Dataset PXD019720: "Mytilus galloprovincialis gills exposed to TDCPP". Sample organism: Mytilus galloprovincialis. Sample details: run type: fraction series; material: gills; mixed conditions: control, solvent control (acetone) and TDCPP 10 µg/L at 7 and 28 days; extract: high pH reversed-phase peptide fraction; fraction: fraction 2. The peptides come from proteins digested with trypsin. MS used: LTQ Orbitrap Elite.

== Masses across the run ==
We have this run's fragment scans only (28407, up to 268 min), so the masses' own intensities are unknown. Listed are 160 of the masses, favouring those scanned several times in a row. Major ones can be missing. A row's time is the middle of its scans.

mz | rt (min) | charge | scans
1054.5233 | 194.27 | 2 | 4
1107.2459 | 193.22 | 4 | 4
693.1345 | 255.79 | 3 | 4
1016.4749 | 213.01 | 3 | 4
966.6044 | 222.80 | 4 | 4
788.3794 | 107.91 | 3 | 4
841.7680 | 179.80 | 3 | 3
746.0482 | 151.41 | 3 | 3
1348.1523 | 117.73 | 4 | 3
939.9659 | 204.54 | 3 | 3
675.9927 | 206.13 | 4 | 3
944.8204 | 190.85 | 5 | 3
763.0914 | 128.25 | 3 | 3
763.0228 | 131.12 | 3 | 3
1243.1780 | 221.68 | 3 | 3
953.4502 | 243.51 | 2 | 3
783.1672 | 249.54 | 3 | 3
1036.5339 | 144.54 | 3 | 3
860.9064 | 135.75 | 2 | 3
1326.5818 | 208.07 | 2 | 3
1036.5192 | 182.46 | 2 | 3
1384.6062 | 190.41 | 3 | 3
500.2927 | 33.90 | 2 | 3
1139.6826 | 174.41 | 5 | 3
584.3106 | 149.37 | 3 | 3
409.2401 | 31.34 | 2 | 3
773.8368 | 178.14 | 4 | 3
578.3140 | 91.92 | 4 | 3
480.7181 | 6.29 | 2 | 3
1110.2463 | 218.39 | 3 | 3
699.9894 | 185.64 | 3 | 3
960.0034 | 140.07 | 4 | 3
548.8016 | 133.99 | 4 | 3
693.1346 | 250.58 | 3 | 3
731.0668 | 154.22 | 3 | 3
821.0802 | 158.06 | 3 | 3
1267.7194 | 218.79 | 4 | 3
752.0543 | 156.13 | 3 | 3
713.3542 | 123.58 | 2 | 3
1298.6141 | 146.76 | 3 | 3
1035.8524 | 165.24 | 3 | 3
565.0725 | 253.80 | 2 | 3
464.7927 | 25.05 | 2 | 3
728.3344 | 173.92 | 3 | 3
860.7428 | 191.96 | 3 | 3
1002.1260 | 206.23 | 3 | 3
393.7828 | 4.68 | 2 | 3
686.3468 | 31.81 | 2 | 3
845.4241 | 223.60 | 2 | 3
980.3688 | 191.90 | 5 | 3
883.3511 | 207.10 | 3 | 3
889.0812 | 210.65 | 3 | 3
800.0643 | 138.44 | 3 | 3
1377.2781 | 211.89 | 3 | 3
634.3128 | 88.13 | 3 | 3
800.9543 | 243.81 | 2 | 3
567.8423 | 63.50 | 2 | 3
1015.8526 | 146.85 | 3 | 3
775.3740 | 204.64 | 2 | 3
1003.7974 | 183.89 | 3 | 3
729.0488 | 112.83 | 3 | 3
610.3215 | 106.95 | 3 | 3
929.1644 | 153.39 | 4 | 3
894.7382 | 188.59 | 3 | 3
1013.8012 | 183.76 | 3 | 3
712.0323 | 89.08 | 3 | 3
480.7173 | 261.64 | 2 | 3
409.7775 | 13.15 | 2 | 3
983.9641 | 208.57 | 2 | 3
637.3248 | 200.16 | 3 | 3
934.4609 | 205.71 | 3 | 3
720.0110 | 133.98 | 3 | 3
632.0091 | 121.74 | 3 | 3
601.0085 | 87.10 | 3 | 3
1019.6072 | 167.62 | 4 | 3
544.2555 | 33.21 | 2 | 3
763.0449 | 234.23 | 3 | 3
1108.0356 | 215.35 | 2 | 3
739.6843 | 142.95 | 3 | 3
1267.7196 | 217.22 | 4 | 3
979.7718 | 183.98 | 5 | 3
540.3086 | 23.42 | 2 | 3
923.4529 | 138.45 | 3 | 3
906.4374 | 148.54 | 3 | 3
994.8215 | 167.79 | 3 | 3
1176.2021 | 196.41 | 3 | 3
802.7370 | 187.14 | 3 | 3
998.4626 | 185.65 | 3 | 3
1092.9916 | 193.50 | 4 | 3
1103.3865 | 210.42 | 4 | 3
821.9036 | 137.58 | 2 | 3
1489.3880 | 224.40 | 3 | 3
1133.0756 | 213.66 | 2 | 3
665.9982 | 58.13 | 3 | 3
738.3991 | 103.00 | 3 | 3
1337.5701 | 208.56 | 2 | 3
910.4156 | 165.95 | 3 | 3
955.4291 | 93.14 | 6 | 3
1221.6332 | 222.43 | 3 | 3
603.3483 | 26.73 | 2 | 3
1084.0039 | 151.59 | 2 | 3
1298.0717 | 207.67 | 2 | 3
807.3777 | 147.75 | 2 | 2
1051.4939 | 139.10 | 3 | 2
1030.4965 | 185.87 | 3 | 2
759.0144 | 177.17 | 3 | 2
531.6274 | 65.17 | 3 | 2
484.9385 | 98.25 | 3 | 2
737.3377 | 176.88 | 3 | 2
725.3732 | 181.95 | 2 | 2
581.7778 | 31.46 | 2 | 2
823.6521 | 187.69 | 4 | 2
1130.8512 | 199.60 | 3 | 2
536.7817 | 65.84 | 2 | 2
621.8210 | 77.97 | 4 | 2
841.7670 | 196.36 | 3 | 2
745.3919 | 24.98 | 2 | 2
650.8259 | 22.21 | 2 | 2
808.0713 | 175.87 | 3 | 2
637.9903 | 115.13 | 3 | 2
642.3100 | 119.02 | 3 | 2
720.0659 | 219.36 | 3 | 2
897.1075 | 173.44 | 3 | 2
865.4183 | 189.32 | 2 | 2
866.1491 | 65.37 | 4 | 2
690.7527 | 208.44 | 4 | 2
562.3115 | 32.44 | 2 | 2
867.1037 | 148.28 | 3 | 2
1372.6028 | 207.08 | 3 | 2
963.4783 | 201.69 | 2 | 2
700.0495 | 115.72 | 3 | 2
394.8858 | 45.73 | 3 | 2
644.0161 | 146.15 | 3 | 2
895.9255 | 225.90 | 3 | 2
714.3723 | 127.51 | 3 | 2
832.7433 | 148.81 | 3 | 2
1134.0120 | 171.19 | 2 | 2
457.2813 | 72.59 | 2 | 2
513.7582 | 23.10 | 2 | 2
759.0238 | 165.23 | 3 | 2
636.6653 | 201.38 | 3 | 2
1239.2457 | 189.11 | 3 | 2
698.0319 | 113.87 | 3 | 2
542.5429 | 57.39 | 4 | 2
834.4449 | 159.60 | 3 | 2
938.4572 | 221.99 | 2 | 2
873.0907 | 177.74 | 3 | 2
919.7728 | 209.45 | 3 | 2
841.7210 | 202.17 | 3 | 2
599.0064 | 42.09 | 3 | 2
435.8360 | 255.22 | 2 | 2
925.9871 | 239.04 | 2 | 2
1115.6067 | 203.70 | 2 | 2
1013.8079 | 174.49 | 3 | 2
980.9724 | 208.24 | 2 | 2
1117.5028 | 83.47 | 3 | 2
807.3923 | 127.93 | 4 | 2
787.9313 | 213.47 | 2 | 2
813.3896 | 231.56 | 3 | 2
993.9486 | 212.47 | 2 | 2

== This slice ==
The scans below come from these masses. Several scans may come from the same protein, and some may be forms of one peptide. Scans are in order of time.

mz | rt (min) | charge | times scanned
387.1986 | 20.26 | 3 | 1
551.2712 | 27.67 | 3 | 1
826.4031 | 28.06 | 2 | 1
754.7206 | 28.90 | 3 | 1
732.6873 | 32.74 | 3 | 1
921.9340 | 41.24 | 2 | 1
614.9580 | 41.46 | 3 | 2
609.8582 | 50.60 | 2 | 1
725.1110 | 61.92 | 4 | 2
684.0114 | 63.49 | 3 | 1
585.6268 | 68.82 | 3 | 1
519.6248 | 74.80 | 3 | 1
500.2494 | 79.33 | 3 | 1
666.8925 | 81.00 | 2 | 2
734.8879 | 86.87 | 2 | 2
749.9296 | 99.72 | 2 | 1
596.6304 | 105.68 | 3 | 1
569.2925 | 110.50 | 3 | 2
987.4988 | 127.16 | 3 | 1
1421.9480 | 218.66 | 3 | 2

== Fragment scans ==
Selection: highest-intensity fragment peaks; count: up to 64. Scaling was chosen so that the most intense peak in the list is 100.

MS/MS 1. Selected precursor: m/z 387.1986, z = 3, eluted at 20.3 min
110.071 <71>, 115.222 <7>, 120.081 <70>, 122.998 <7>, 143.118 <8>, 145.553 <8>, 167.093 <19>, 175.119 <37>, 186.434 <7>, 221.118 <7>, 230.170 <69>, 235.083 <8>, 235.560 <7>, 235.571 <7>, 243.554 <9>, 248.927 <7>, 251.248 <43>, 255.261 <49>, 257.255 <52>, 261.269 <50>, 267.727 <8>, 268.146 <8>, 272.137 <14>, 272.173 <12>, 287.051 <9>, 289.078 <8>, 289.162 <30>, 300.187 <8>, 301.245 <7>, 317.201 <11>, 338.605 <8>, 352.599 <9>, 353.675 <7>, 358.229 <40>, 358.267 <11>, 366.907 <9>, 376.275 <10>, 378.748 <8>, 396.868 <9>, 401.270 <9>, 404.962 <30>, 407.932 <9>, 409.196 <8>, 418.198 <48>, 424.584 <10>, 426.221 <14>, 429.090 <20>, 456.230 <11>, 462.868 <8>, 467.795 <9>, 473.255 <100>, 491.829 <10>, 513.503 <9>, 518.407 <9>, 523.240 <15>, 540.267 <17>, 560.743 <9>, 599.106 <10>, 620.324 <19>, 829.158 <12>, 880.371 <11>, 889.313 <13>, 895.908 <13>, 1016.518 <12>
Ions assigned: b2 (473.255); Imm-H (110.071); Imm-F (120.081); whole tag (230.170); b1 (358.229); y1 (175.119); y2 (289.162); b3 (620.324); y4 (540.267); y4-NH3 (523.240); y2-NH3 (272.137); y3 (426.221); b2-NH3 (456.230); y3-NH3 (409.196)
Candidate sequences:
1. [TMT6plex]-QDFNHNR: probable, 90%
Protein: Nesprin-1 (MGAL_10B084131, A0A8B6BKF2)

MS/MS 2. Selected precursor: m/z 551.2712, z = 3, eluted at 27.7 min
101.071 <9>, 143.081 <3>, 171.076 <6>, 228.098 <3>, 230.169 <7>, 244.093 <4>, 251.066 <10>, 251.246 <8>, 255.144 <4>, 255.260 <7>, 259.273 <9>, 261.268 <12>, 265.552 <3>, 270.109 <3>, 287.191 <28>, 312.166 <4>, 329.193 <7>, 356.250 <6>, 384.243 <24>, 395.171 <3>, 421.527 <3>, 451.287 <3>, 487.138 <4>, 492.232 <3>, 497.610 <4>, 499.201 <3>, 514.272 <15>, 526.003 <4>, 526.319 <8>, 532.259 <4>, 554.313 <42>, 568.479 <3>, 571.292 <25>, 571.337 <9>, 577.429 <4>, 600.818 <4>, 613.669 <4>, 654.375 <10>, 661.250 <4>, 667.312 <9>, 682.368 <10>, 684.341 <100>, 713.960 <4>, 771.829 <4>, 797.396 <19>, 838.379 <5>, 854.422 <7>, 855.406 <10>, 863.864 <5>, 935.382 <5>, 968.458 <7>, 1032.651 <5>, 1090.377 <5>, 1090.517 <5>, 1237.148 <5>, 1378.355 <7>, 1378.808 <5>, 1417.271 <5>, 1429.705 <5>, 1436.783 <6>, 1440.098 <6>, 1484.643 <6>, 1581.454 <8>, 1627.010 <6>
Ions assigned: y7 (684.341); b4 (554.313); b1 (287.191); y6 (571.292); b2 (384.243); b6 (797.396); y5 (514.272); b5 (682.368); y9 (855.406); a5 (654.375); Imm-Q (101.071); y7-NH3 (667.312); a4 (526.319); y3 (329.193); b8 (968.458); b7 (854.422); whole tag (230.169); a2 (356.250); P[Oxidation]G internal (171.076); y9-NH3 (838.379); QD internal (244.093); y3-NH3 (312.166); y2-NH3 (255.144); P[Oxidation]G-CO internal (143.081); NP[Oxidation] internal (228.098)
Candidate sequences:
1. [TMT6plex]-GPP[Oxidation]GQDGNP[Oxidation]GGQGPR: likely, 75%
Protein: Collagen, type II, alpha (MGAL_10B034337, A0A8B6FD83), if the peptide is right

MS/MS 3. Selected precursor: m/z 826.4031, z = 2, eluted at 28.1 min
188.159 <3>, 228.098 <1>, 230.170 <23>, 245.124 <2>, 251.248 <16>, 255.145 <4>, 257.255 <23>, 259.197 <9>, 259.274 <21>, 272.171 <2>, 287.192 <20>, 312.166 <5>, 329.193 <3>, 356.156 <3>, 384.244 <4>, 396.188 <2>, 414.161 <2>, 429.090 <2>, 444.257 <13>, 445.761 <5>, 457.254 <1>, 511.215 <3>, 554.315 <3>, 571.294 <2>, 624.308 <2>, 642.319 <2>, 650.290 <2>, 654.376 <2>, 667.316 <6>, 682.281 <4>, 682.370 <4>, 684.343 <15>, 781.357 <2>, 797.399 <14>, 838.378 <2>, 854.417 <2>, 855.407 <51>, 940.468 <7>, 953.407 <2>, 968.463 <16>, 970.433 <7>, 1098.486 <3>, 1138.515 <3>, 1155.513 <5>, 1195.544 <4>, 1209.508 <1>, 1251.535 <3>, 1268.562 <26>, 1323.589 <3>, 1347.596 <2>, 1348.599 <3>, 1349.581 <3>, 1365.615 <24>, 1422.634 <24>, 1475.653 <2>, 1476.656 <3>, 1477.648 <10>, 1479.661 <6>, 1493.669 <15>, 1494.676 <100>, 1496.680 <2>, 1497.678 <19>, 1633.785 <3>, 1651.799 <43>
Ions assigned: y9 (855.407); precursor (1651.799); y13 (1268.562); y14 (1365.615); whole tag (230.170); b1 (287.192); b8 (968.463); y7 (684.343); b6 (797.399); a1 (259.197); a8 (940.468); y10 (970.433); y7-NH3 (667.316); y12 (1155.513); y3-NH3 (312.166); b11 (1195.544); b2 (384.244); b5 (682.370); y2-NH3 (255.145); y3 (329.193); P[Oxidation]GGQ internal (356.156); PP[Oxidation]GQD internal (511.215); b4 (554.315); y13-NH3 (1251.535); y14-NH3 (1348.599); y11 (1098.486); y9-NH3 (838.378); y10-NH3 (953.407); y2 (272.171); y14-H2O (1347.596); a5 (654.376); PP[Oxidation]GQ internal (396.188); b7 (854.417); y8-NH3 (781.357); P[Oxidation]GQD internal (414.161); y6 (571.294); y4 (457.254); NP[Oxidation] internal (228.098)
Candidate sequences:
1. [TMT6plex]-GPP[Oxidation]GQDGNP[Oxidation]GGQGPR: probable, 90%
Protein: Collagen, type II, alpha (MGAL_10B034337, A0A8B6FD83)

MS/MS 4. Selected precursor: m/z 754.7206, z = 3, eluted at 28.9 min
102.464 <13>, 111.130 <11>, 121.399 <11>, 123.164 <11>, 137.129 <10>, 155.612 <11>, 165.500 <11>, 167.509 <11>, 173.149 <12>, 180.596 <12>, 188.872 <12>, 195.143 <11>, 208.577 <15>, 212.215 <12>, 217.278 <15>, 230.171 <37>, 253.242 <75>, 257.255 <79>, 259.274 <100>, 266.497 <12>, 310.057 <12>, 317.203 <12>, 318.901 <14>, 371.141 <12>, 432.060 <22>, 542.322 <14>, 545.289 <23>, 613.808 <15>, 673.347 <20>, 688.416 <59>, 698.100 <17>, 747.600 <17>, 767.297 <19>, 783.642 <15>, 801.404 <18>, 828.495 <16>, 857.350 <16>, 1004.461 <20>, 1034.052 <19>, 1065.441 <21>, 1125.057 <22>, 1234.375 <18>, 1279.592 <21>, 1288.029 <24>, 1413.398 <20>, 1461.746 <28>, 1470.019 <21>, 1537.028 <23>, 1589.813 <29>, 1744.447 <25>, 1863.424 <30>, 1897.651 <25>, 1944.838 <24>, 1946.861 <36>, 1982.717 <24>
Ions assigned: y4 (688.416); whole tag (230.171); y13 (1589.813); y12 (1461.746); b3 (545.289); b4 (673.347); b5 (801.404); b1 (317.203)
Candidate sequences:
1. [TMT6plex]-SNNQQGASGSEERPNTK[TMT6plex]: probable, 90%
Protein: UBP-type domain-containing protein (MGAL_10B030601, A0A8B6EEG1)

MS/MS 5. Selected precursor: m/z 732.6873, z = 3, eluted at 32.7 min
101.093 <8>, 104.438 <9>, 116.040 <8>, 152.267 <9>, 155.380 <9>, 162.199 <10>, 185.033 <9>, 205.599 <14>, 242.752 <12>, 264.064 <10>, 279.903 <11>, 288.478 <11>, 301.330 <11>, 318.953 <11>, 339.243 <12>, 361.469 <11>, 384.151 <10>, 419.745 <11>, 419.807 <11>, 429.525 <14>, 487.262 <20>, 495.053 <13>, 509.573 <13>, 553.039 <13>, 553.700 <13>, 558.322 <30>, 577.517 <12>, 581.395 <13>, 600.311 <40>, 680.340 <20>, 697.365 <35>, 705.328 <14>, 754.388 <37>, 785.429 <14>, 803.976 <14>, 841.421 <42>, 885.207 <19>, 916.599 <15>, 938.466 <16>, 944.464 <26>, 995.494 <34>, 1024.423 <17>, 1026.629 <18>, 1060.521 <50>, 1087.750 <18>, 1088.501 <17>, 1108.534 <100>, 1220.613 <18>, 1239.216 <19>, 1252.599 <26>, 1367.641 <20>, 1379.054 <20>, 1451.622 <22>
Ions assigned: y12 (1108.534); a9 (1060.521); y9 (841.421); y6 (600.311); y8 (754.388); y7 (697.365); y11 (995.494); b3 (558.322); b7 (944.464); y14 (1252.599); y16-NH3 (1451.622); y7-NH3 (680.340); y15 (1367.641); y5 (487.262); b9 (1088.501); y10 (938.466)
Candidate sequences:
1. [TMT6plex]-RGDP[Oxidation]GTDGSP[Oxidation]GPSGPP[Oxidation]GPTGR: likely, 70%
Protein: Collagen, type II, alpha (MGAL_10B034337, A0A8B6FD83), if the peptide is right

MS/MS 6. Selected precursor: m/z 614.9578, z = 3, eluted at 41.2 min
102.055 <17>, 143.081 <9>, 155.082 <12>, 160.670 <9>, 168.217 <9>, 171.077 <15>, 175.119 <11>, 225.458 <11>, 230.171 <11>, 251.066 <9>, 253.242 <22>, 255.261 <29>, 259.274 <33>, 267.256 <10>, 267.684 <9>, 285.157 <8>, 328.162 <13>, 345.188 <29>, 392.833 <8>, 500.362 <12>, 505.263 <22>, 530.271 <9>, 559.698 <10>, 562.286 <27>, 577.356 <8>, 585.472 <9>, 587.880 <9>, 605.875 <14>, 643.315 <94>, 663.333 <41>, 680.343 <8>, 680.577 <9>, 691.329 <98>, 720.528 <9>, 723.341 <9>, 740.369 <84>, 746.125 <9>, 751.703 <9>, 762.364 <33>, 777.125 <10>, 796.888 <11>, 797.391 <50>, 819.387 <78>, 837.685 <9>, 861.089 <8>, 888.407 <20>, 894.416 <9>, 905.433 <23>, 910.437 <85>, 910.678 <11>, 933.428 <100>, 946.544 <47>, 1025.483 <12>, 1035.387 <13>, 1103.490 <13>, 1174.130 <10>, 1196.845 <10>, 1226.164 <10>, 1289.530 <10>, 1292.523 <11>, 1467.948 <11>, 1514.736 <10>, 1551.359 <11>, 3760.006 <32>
Ions assigned: b8 (933.428); b5 (691.329); y6 (643.315); y9 (910.437); y7 (740.369); b7 (819.387); y8 (797.391); a5 (663.333); b6 (762.364); y3 (345.188); b4 (562.286); a8 (905.433); b3 (505.263); Imm-E (102.055); P[Oxidation]G internal (171.077); y3-NH3 (328.162); b10 (1103.490); GP internal (155.082); whole tag (230.171); y1 (175.119); y5 (530.271); P[Oxidation]G-CO internal (143.081); y7-NH3 (723.341)
Candidate sequences:
1. [TMT6plex]-GSMGEAGNP[Oxidation]GPP[Oxidation]GQP[Oxidation]GR: likely, 75%
Protein: Collagen, type II, alpha (MGAL_10B034337, A0A8B6FD83), if the peptide is right

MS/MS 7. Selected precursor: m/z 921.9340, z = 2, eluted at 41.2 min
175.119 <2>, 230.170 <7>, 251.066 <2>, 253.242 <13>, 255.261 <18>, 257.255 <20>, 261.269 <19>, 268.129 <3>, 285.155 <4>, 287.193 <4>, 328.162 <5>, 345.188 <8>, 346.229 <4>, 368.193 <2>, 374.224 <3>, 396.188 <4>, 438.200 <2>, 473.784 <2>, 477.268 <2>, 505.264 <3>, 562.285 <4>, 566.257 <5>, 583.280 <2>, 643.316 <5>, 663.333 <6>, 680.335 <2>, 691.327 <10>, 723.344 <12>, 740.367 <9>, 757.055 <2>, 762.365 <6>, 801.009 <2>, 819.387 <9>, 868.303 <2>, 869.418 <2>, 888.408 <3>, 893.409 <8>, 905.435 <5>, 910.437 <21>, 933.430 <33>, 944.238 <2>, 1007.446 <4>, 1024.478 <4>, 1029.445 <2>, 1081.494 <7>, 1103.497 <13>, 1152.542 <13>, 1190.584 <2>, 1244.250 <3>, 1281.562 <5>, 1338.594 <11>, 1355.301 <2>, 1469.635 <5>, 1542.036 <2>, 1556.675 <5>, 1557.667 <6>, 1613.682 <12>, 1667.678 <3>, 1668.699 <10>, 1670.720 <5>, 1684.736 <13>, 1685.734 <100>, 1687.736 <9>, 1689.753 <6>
Ions assigned: b8 (933.430); y9 (910.437); y12 (1152.542); b10 (1103.497); y7-NH3 (723.344); y14 (1338.594); b5 (691.327); y7 (740.367); b7 (819.387); y9-NH3 (893.409); y3 (345.188); whole tag (230.170); y11 (1081.494); b6 (762.365); y16 13C (1557.667); a5 (663.333); a8 (905.435); P[Oxidation]GPP[Oxidation]GQ internal (566.257); y15 (1469.635); y16 (1556.675); y3-NH3 (328.162); y6 (643.316); b4 (562.285); y10 (1024.478); PP[Oxidation]GQ internal (396.188); b1 (287.193); a2 (346.229); y10-NH3 (1007.446); b2 (374.224); P[Oxidation]GP internal (268.129); b3 (505.264); b9-NH3 (1029.445); a3 (477.268); P[Oxidation]GPP[Oxidation]G internal (438.200); y1 (175.119)
Candidate sequences:
1. [TMT6plex]-GSMGEAGNP[Oxidation]GPP[Oxidation]GQP[Oxidation]GR: likely, 75%
Protein: Collagen, type II, alpha (MGAL_10B034337, A0A8B6FD83), if the peptide is right

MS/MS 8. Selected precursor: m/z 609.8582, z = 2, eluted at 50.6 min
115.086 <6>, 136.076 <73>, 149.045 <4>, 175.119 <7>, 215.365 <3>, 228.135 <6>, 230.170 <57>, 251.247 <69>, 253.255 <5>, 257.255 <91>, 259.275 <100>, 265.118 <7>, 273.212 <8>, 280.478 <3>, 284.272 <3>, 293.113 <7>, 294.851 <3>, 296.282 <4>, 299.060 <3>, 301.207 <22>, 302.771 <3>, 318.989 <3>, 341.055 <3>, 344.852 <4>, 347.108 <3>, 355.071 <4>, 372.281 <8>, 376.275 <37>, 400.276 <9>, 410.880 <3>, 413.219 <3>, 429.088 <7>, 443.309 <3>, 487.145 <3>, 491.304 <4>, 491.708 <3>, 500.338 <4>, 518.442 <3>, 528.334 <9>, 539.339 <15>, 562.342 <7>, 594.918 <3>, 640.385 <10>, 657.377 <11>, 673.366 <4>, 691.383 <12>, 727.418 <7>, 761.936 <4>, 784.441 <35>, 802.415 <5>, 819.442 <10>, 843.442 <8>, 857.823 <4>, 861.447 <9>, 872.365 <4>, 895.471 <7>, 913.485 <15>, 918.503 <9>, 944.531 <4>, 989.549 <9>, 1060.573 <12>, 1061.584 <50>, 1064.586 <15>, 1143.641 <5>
Ions assigned: whole tag (230.170); y1 (376.275); b1 (301.207); y4 (691.383); b4 (657.377); y5 (819.442); b3 (528.334); y6 (918.503); b2 (400.276); a1 (273.212); b6 (843.442); a2 (372.281); y3 (562.342); y5-NH3 (802.415); y2 (491.304); y4-H2O (673.366); a3 (500.338)
Candidate sequences:
1. [TMT6plex]-AVQEADK[TMT6plex]: confident, 99%
Protein: N-terminal acetyltransferase B complex non-catalytic subunit (MGAL_10B075088, A0A8B6CDZ4)

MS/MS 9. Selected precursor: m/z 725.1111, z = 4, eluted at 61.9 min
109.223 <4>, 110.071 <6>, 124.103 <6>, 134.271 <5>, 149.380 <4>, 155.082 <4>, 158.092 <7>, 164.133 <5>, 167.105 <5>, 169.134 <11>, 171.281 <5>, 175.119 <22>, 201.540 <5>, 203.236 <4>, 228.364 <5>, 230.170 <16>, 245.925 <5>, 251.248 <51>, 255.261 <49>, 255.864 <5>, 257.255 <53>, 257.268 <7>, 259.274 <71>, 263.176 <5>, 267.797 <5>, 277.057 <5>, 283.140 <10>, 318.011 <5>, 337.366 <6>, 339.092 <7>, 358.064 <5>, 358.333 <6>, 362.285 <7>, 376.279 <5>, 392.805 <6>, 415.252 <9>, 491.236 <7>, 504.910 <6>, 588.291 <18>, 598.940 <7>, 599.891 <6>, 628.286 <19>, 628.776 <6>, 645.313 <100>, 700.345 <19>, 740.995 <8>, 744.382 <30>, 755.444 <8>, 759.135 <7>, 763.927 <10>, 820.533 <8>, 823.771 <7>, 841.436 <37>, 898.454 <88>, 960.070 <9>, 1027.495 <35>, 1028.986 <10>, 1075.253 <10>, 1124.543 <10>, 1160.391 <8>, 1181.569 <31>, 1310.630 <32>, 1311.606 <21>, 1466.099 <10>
Ions assigned: none
Candidate sequences: no reliable match

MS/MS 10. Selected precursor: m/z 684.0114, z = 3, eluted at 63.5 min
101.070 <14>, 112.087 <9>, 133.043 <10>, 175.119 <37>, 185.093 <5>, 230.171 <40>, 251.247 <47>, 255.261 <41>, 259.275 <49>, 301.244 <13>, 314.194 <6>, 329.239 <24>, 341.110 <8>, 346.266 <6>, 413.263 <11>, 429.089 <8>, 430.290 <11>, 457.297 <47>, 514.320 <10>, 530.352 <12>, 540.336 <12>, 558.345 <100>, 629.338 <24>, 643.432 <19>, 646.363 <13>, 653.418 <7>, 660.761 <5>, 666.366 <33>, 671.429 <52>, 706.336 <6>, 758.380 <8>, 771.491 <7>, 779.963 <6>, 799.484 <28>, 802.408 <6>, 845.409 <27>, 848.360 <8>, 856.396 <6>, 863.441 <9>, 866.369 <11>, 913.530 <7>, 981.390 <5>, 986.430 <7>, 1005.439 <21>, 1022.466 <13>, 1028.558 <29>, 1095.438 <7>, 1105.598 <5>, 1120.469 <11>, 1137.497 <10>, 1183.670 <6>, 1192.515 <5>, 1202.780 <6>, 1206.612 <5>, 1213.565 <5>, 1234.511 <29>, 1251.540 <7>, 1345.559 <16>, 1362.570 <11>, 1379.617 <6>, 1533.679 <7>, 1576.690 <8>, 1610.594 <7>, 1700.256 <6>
Ions assigned: b3 (558.345); b4 (671.429); b2 (457.297); whole tag (230.171); y1 (175.119); y10-NH3 (1234.511); b7 (1028.558); b5 (799.484); y7-NH3 (845.409); y5-NH3 (629.338); b1 (329.239); y8-NH3 (1005.439); a4 (643.432); Imm-Q (101.070); a1 (301.244); y5 (646.363); y8 (1022.466); b3-H2O (540.336); a3 (530.352); y11-NH3 (1362.570); y9-NH3 (1120.469); y3 (430.290); y3-NH3 (413.263); Imm-C(cam) (133.043); y9 (1137.497); Imm-R-NH3 (112.087); y13-NH3 (1576.690); y6-NH3 (758.380); b6 (913.530); b4-H2O (653.418); a5 (771.491); y10 (1251.540); y2-NH3 (314.194)
Candidate sequences:
1. [TMT6plex]-VQTLQNDC[Carbamidomethyl]SESEVRR: confident, 99%
Protein: Rootletin (MGAL_10B000947, A0A8B6DRF6)

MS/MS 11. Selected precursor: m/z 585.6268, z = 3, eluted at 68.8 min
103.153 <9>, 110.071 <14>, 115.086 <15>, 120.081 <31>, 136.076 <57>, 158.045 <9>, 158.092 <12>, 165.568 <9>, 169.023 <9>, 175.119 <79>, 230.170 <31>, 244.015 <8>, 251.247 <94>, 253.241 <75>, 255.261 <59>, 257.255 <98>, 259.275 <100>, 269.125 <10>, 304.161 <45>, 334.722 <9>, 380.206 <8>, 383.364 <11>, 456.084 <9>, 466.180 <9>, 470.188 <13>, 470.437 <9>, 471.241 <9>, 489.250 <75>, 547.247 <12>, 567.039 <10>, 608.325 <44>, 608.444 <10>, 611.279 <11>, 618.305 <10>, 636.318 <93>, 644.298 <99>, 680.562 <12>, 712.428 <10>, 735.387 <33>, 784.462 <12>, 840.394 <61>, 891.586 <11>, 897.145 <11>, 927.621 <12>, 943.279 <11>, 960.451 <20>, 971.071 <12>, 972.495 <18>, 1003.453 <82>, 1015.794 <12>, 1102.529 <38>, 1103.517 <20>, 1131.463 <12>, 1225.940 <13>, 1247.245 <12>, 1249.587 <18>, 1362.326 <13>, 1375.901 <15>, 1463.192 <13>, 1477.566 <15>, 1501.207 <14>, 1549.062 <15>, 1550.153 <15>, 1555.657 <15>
Ions assigned: y5 (644.298); b4 (636.318); y8-NH3 (1003.453); y1 (175.119); b3 (489.250); y7-NH3 (840.394); Imm-Y (136.076); y2 (304.161); a4 (608.325); y9-NH3 (1102.529); b5 (735.387); Imm-F (120.081); whole tag (230.170); y10-NH3 (1249.587); PNEE internal (470.188); y4 (547.247); y1-NH3 (158.092); b4-H2O (618.305); b3-H2O (471.241)
Candidate sequences:
1. [TMT6plex]-DGSFVYGRPNEER: confident, 99%
Protein: Cilia- and flagella-associated protein 77 (MGAL_10B044027, A0A8B6F8W6)

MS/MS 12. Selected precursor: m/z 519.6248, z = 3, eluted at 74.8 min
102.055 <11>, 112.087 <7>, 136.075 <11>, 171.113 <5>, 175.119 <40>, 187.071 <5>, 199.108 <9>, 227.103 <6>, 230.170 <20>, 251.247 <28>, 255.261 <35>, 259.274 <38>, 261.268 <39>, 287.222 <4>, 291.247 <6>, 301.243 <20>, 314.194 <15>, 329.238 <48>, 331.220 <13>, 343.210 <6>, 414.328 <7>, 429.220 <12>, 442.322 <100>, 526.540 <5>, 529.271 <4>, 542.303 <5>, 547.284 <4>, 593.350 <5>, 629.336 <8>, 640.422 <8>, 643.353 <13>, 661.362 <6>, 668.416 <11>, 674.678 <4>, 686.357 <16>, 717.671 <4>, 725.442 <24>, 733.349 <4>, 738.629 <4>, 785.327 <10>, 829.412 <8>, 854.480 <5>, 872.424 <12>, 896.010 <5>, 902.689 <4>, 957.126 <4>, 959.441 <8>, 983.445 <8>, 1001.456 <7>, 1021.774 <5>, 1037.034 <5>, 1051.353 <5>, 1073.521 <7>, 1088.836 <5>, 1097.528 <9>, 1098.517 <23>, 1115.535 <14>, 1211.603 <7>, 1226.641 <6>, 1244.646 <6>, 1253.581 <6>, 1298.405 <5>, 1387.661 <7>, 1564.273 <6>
Ions assigned: b2 (442.322); b1 (329.238); y1 (175.119); b5 (725.442); y10-NH3 (1098.517); a1 (301.243); whole tag (230.170); y6-NH3 (686.357); y2-NH3 (314.194); y10 (1115.535); y2 (331.220); y8-NH3 (872.424); y3-NH3 (429.220); b4 (668.416); Imm-E (102.055); PE-CO internal (199.108); y10-H2O (1097.528); a4 (640.422); y5-NH3 (629.336); a2 (414.328); y9-NH3 (1001.456); y11-NH3 (1211.603); Imm-R-NH3 (112.087); PE internal (227.103); b10 (1226.641); y4-NH3 (542.303); EG internal (187.071); b6 (854.480)
Candidate sequences:
1. [TMT6plex]-VLPEGEGSIDRR: confident, 99%
Protein: Erythrocyte membrane protein band 4.1 (MGAL_10B088101, A0A8B6FT17)

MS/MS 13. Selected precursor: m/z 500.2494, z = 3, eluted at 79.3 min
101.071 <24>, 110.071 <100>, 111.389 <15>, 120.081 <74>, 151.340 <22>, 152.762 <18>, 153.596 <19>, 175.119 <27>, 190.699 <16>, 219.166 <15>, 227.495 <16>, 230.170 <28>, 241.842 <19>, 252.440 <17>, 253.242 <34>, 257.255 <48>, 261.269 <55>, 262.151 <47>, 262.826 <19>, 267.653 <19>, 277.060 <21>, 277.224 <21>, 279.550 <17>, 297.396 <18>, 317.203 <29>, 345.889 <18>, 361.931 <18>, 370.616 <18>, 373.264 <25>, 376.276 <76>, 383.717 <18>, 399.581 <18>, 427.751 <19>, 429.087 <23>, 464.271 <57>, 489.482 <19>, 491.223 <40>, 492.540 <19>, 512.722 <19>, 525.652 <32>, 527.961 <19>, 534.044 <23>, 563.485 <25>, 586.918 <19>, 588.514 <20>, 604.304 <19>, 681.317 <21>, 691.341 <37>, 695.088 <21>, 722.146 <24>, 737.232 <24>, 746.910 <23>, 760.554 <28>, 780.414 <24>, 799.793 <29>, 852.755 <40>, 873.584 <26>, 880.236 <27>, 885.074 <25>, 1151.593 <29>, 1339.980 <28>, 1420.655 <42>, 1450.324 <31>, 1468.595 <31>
Ions assigned: Imm-F (120.081); b2 (464.271); y2 (262.151); y4 (491.223); y6 (691.341); b1 (317.203); whole tag (230.170); y1 (175.119); Imm-Q (101.071); y5 (604.304)
Candidate sequences:
1. [TMT6plex]-SFQDTSLNDSR: confident, 99%
Protein: Plastin-3 (MGAL_10B016256, A0A8B6C763)

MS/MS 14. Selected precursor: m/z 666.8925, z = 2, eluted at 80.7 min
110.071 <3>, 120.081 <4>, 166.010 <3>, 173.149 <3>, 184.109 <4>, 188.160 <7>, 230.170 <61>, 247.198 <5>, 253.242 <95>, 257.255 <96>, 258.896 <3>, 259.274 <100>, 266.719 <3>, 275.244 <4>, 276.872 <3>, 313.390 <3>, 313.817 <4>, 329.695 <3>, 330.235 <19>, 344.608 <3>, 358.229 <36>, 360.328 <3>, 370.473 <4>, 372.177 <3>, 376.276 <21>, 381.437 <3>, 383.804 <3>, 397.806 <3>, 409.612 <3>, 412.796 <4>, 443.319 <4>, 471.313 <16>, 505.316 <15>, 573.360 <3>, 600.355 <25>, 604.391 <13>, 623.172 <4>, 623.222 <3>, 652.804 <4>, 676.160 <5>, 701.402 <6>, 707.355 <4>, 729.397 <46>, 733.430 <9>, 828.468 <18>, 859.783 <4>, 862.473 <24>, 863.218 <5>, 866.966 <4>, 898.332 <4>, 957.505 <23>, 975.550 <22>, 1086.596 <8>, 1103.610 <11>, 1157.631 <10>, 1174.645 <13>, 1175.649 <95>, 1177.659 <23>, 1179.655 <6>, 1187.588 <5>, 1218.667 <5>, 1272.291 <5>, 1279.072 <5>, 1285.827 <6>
Ions assigned: whole tag (230.170); b4 (729.397); b1 (358.229); b3 (600.355); y5 (862.473); b6 (957.505); y6 (975.550); y1 (376.276); a1 (330.235); b5 (828.468); b2 (471.313); y2 (505.316); y3 (604.391); y4 (733.430); a4 (701.402); a2 (443.319); IEE internal (372.177)
Candidate sequences:
1. [TMT6plex]-QIEEVEK[TMT6plex]: confident, 98%
Protein: Erythrocyte membrane protein band 4.1 (MGAL_10B088101, A0A8B6FT17)

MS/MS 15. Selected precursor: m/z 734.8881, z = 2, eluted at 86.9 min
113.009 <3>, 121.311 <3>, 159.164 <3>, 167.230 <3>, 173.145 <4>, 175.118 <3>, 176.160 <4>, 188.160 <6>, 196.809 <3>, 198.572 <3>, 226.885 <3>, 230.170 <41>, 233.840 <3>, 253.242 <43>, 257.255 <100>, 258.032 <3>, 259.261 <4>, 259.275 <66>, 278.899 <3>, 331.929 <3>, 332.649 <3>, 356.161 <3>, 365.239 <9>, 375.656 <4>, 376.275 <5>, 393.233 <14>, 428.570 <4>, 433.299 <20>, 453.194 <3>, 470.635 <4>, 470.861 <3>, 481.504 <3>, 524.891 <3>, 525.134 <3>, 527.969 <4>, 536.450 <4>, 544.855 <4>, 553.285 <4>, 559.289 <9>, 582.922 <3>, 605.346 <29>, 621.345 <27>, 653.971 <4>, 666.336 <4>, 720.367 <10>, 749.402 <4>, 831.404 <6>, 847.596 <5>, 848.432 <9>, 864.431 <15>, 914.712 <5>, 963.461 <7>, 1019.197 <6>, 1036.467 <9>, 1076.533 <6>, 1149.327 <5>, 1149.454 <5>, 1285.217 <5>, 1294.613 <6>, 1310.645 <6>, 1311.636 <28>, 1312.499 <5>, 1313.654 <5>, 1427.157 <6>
Ions assigned: whole tag (230.170); y4 (605.346); b3 (621.345); y2 (433.299); b5 (864.431); b1 (393.233); y5 (720.367); a1 (365.239); b7 (1036.467); y6 (848.432); y7 (963.461); y8 (1076.533); y6-NH3 (831.404); y1 (376.275); b4 (749.402)
Candidate sequences:
1. [TMT6plex]-YLDQN[Deamidated]GDGK[TMT6plex]: confident, 99%
Protein: EF-hand domain-containing protein (MGAL_10B077379, A0A8B6GMK6)

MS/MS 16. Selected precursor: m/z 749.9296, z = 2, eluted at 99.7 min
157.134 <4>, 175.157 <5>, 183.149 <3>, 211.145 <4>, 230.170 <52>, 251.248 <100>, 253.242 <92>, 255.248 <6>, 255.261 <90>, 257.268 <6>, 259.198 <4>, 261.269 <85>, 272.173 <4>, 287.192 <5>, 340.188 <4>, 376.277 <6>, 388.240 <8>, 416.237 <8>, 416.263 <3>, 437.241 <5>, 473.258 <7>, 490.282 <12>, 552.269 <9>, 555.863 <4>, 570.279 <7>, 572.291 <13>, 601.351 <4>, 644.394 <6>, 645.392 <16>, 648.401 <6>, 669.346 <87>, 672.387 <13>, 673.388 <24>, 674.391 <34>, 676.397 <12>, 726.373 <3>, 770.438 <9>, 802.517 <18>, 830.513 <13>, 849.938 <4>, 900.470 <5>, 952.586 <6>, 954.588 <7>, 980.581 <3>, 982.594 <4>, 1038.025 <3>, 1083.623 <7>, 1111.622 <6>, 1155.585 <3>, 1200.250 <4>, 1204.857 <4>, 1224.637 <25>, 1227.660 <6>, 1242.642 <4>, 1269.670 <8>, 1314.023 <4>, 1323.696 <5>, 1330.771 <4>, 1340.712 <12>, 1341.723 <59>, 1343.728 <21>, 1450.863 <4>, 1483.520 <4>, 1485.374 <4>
Ions assigned: y6 (669.346); whole tag (230.170); a4 (802.517); y5 (572.291); b4 (830.513); b2 (416.237); a2 (388.240); y8 (1083.623); b3 (473.258); b1 (287.192); a1 (259.198)
Candidate sequences:
1. [TMT6plex]-GEGK[TMT6plex]PPIEDV: probable, 95%
Protein: Uncharacterized protein (MGAL_10B034270, A0A8B6H837)

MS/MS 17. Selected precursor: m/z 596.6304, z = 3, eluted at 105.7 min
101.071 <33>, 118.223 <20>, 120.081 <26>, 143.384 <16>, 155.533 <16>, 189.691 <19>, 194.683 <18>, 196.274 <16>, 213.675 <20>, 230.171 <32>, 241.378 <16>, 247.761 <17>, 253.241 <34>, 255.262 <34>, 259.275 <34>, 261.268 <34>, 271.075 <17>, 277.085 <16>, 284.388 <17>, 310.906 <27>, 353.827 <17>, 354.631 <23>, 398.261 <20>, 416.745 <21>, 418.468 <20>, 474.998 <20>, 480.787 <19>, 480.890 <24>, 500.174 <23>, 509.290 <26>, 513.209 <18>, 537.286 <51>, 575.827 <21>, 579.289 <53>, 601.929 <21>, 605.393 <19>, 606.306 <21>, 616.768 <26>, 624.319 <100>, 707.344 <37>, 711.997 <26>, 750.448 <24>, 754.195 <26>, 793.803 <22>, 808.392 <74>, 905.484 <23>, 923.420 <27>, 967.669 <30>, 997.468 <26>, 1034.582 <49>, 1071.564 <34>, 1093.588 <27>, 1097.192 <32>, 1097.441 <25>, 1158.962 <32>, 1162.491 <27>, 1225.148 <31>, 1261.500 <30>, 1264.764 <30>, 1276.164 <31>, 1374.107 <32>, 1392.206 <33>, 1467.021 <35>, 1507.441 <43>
Ions assigned: b4 (624.319); y7 (808.392); y5 (579.289); b3 (537.286); y6 (707.344); Imm-Q (101.071); whole tag (230.171); y8 (923.420); Imm-F (120.081); a3 (509.290); b4-H2O (606.306)
Candidate sequences:
1. [TMT6plex]-SGYSLQDTQGFAER: probable, 90%
Protein: Heat shock protein 90kDa beta (MGAL_10B072105, A0A8B6BR27)

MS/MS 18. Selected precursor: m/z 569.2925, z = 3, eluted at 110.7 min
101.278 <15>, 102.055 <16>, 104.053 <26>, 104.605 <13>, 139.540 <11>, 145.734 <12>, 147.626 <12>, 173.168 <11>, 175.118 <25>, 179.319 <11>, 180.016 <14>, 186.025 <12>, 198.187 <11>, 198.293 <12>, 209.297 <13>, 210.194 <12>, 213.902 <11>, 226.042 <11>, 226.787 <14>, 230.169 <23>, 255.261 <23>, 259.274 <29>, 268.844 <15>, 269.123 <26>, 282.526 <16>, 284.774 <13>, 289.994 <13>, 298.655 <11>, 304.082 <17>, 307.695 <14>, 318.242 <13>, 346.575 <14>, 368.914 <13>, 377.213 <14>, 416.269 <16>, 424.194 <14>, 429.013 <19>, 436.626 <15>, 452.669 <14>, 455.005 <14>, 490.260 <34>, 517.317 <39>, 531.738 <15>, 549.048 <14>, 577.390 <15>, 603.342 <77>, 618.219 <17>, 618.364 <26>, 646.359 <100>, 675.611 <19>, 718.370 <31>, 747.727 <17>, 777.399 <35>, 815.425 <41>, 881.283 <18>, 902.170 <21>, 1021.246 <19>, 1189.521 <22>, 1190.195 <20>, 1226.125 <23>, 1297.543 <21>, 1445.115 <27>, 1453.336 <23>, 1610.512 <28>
Ions assigned: b4 (646.359); y5 (603.342); y7 (815.425); b3 (517.317); b5 (777.399); y4 (490.260); y6 (718.370); Imm-M (104.053); a4 (618.364); y1 (175.118); whole tag (230.169); Imm-E (102.055); b2 (416.269)
Candidate sequences:
1. [TMT6plex]-SVTEMNPDLSVER: confident, 99%
Protein: Erythrocyte membrane protein band 4.1 (MGAL_10B088101, A0A8B6FT17)

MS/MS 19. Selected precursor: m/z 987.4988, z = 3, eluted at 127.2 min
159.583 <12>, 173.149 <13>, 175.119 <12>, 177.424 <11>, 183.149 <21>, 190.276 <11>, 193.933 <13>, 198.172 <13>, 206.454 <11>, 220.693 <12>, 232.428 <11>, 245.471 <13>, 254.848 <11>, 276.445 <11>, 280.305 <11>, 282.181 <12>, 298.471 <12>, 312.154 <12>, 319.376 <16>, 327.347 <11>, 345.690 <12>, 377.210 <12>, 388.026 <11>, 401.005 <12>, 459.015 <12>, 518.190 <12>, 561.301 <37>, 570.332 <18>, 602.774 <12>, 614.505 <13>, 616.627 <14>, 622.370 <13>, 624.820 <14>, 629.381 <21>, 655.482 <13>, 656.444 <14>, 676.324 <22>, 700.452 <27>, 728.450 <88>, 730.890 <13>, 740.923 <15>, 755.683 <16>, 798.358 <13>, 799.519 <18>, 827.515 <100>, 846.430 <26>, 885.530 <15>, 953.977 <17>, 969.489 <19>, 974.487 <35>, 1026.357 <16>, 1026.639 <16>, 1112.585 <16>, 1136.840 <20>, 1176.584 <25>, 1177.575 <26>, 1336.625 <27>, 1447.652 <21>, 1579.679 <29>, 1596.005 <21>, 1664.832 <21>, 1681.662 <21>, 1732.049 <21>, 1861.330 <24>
Ions assigned: b6 (827.515); b5 (728.450); y5 (561.301); y9 (974.487); y12 (1336.625); a5 (700.452); y8 (846.430); y11 (1176.584); y6 (676.324); b4 (629.381); y13-H2O (1447.652); a6 (799.519); PLA internal (282.181); y1 (175.119)
Candidate sequences:
1. VDK[TMT6plex]GVVPLAGTDNEC[Carbamidomethyl]TTQGLDGLSER: probable, 90%
Protein: Fructose-bisphosphate aldolase (MGAL_10B028849, A0A8B6BVI8)

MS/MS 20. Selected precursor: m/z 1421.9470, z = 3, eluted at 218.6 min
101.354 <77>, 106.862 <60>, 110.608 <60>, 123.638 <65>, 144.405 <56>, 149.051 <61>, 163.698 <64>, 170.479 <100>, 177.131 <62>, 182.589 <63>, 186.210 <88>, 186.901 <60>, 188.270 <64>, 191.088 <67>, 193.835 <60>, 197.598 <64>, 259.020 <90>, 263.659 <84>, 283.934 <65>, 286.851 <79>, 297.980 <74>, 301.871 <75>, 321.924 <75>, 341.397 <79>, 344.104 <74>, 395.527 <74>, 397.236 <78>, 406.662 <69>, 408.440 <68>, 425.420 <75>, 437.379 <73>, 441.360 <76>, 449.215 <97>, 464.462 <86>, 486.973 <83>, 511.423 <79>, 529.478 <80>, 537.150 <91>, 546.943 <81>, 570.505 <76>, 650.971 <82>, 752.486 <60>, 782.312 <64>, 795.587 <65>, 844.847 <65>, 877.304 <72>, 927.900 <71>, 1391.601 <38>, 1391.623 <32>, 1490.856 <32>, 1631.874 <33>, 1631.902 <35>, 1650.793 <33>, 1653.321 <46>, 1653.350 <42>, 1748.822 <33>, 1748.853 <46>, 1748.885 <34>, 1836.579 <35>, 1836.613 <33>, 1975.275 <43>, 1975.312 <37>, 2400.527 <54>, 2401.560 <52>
Ions assigned: none
Candidate sequences: unassigned

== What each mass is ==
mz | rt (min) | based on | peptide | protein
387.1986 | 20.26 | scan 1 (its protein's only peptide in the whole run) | [TMT6plex]-QDFNHNR | Nesprin-1 (A0A8B6BKF2) (rests on one peptide)
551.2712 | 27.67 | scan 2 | [TMT6plex]-GPP[Oxidation]GQDGNP[Oxidation]GGQGPR (uncertain) | Collagen, type II, alpha (A0A8B6FD83), if the peptide is right
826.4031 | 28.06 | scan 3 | [TMT6plex]-GPP[Oxidation]GQDGNP[Oxidation]GGQGPR | Collagen, type II, alpha (A0A8B6FD83)
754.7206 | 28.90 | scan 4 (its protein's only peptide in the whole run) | [TMT6plex]-SNNQQGASGSEERPNTK[TMT6plex] | UBP-type domain-containing protein (A0A8B6EEG1) (rests on one peptide)
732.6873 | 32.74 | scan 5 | [TMT6plex]-RGDP[Oxidation]GTDGSP[Oxidation]GPSGPP[Oxidation]GPTGR (uncertain) | Collagen, type II, alpha (A0A8B6FD83), if the peptide is right
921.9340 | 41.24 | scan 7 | [TMT6plex]-GSMGEAGNP[Oxidation]GPP[Oxidation]GQP[Oxidation]GR (uncertain) | Collagen, type II, alpha (A0A8B6FD83), if the peptide is right
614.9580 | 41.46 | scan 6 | [TMT6plex]-GSMGEAGNP[Oxidation]GPP[Oxidation]GQP[Oxidation]GR (uncertain) | Collagen, type II, alpha (A0A8B6FD83), if the peptide is right
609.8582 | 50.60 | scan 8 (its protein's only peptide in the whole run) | [TMT6plex]-AVQEADK[TMT6plex] | N-terminal acetyltransferase B complex non-catalytic subunit (A0A8B6CDZ4) (rests on one peptide)
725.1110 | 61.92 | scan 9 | not assigned | -
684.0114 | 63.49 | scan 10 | [TMT6plex]-VQTLQNDC[Carbamidomethyl]SESEVRR | Rootletin (A0A8B6DRF6)
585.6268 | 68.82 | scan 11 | [TMT6plex]-DGSFVYGRPNEER | Cilia- and flagella-associated protein 77 (A0A8B6F8W6)
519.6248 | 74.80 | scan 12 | [TMT6plex]-VLPEGEGSIDRR | Erythrocyte membrane protein band 4.1 (A0A8B6FT17)
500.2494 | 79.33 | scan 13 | [TMT6plex]-SFQDTSLNDSR | Plastin-3 (A0A8B6C763)
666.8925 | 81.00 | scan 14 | [TMT6plex]-QIEEVEK[TMT6plex] | Erythrocyte membrane protein band 4.1 (A0A8B6FT17)
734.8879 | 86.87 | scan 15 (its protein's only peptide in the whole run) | [TMT6plex]-YLDQN[Deamidated]GDGK[TMT6plex] | EF-hand domain-containing protein (A0A8B6GMK6) (rests on one peptide)
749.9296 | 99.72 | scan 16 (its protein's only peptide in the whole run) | [TMT6plex]-GEGK[TMT6plex]PPIEDV | Uncharacterized protein (A0A8B6H837) (rests on one peptide)
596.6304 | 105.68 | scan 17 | [TMT6plex]-SGYSLQDTQGFAER | Heat shock protein 90kDa beta (A0A8B6BR27)
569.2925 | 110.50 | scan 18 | [TMT6plex]-SVTEMNPDLSVER | Erythrocyte membrane protein band 4.1 (A0A8B6FT17)
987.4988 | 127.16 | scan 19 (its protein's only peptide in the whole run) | VDK[TMT6plex]GVVPLAGTDNEC[Carbamidomethyl]TTQGLDGLSER | Fructose-bisphosphate aldolase (A0A8B6BVI8) (rests on one peptide)
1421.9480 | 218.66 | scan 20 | not assigned | -

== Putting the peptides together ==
- Scans 12, 14 and 18: 3 peptides of Erythrocyte membrane protein band 4.1 (MGAL_10B088101, A0A8B6FT17). These scans cover residues 874-885, 988-1000 and 1006-1012 of its 1012 residues.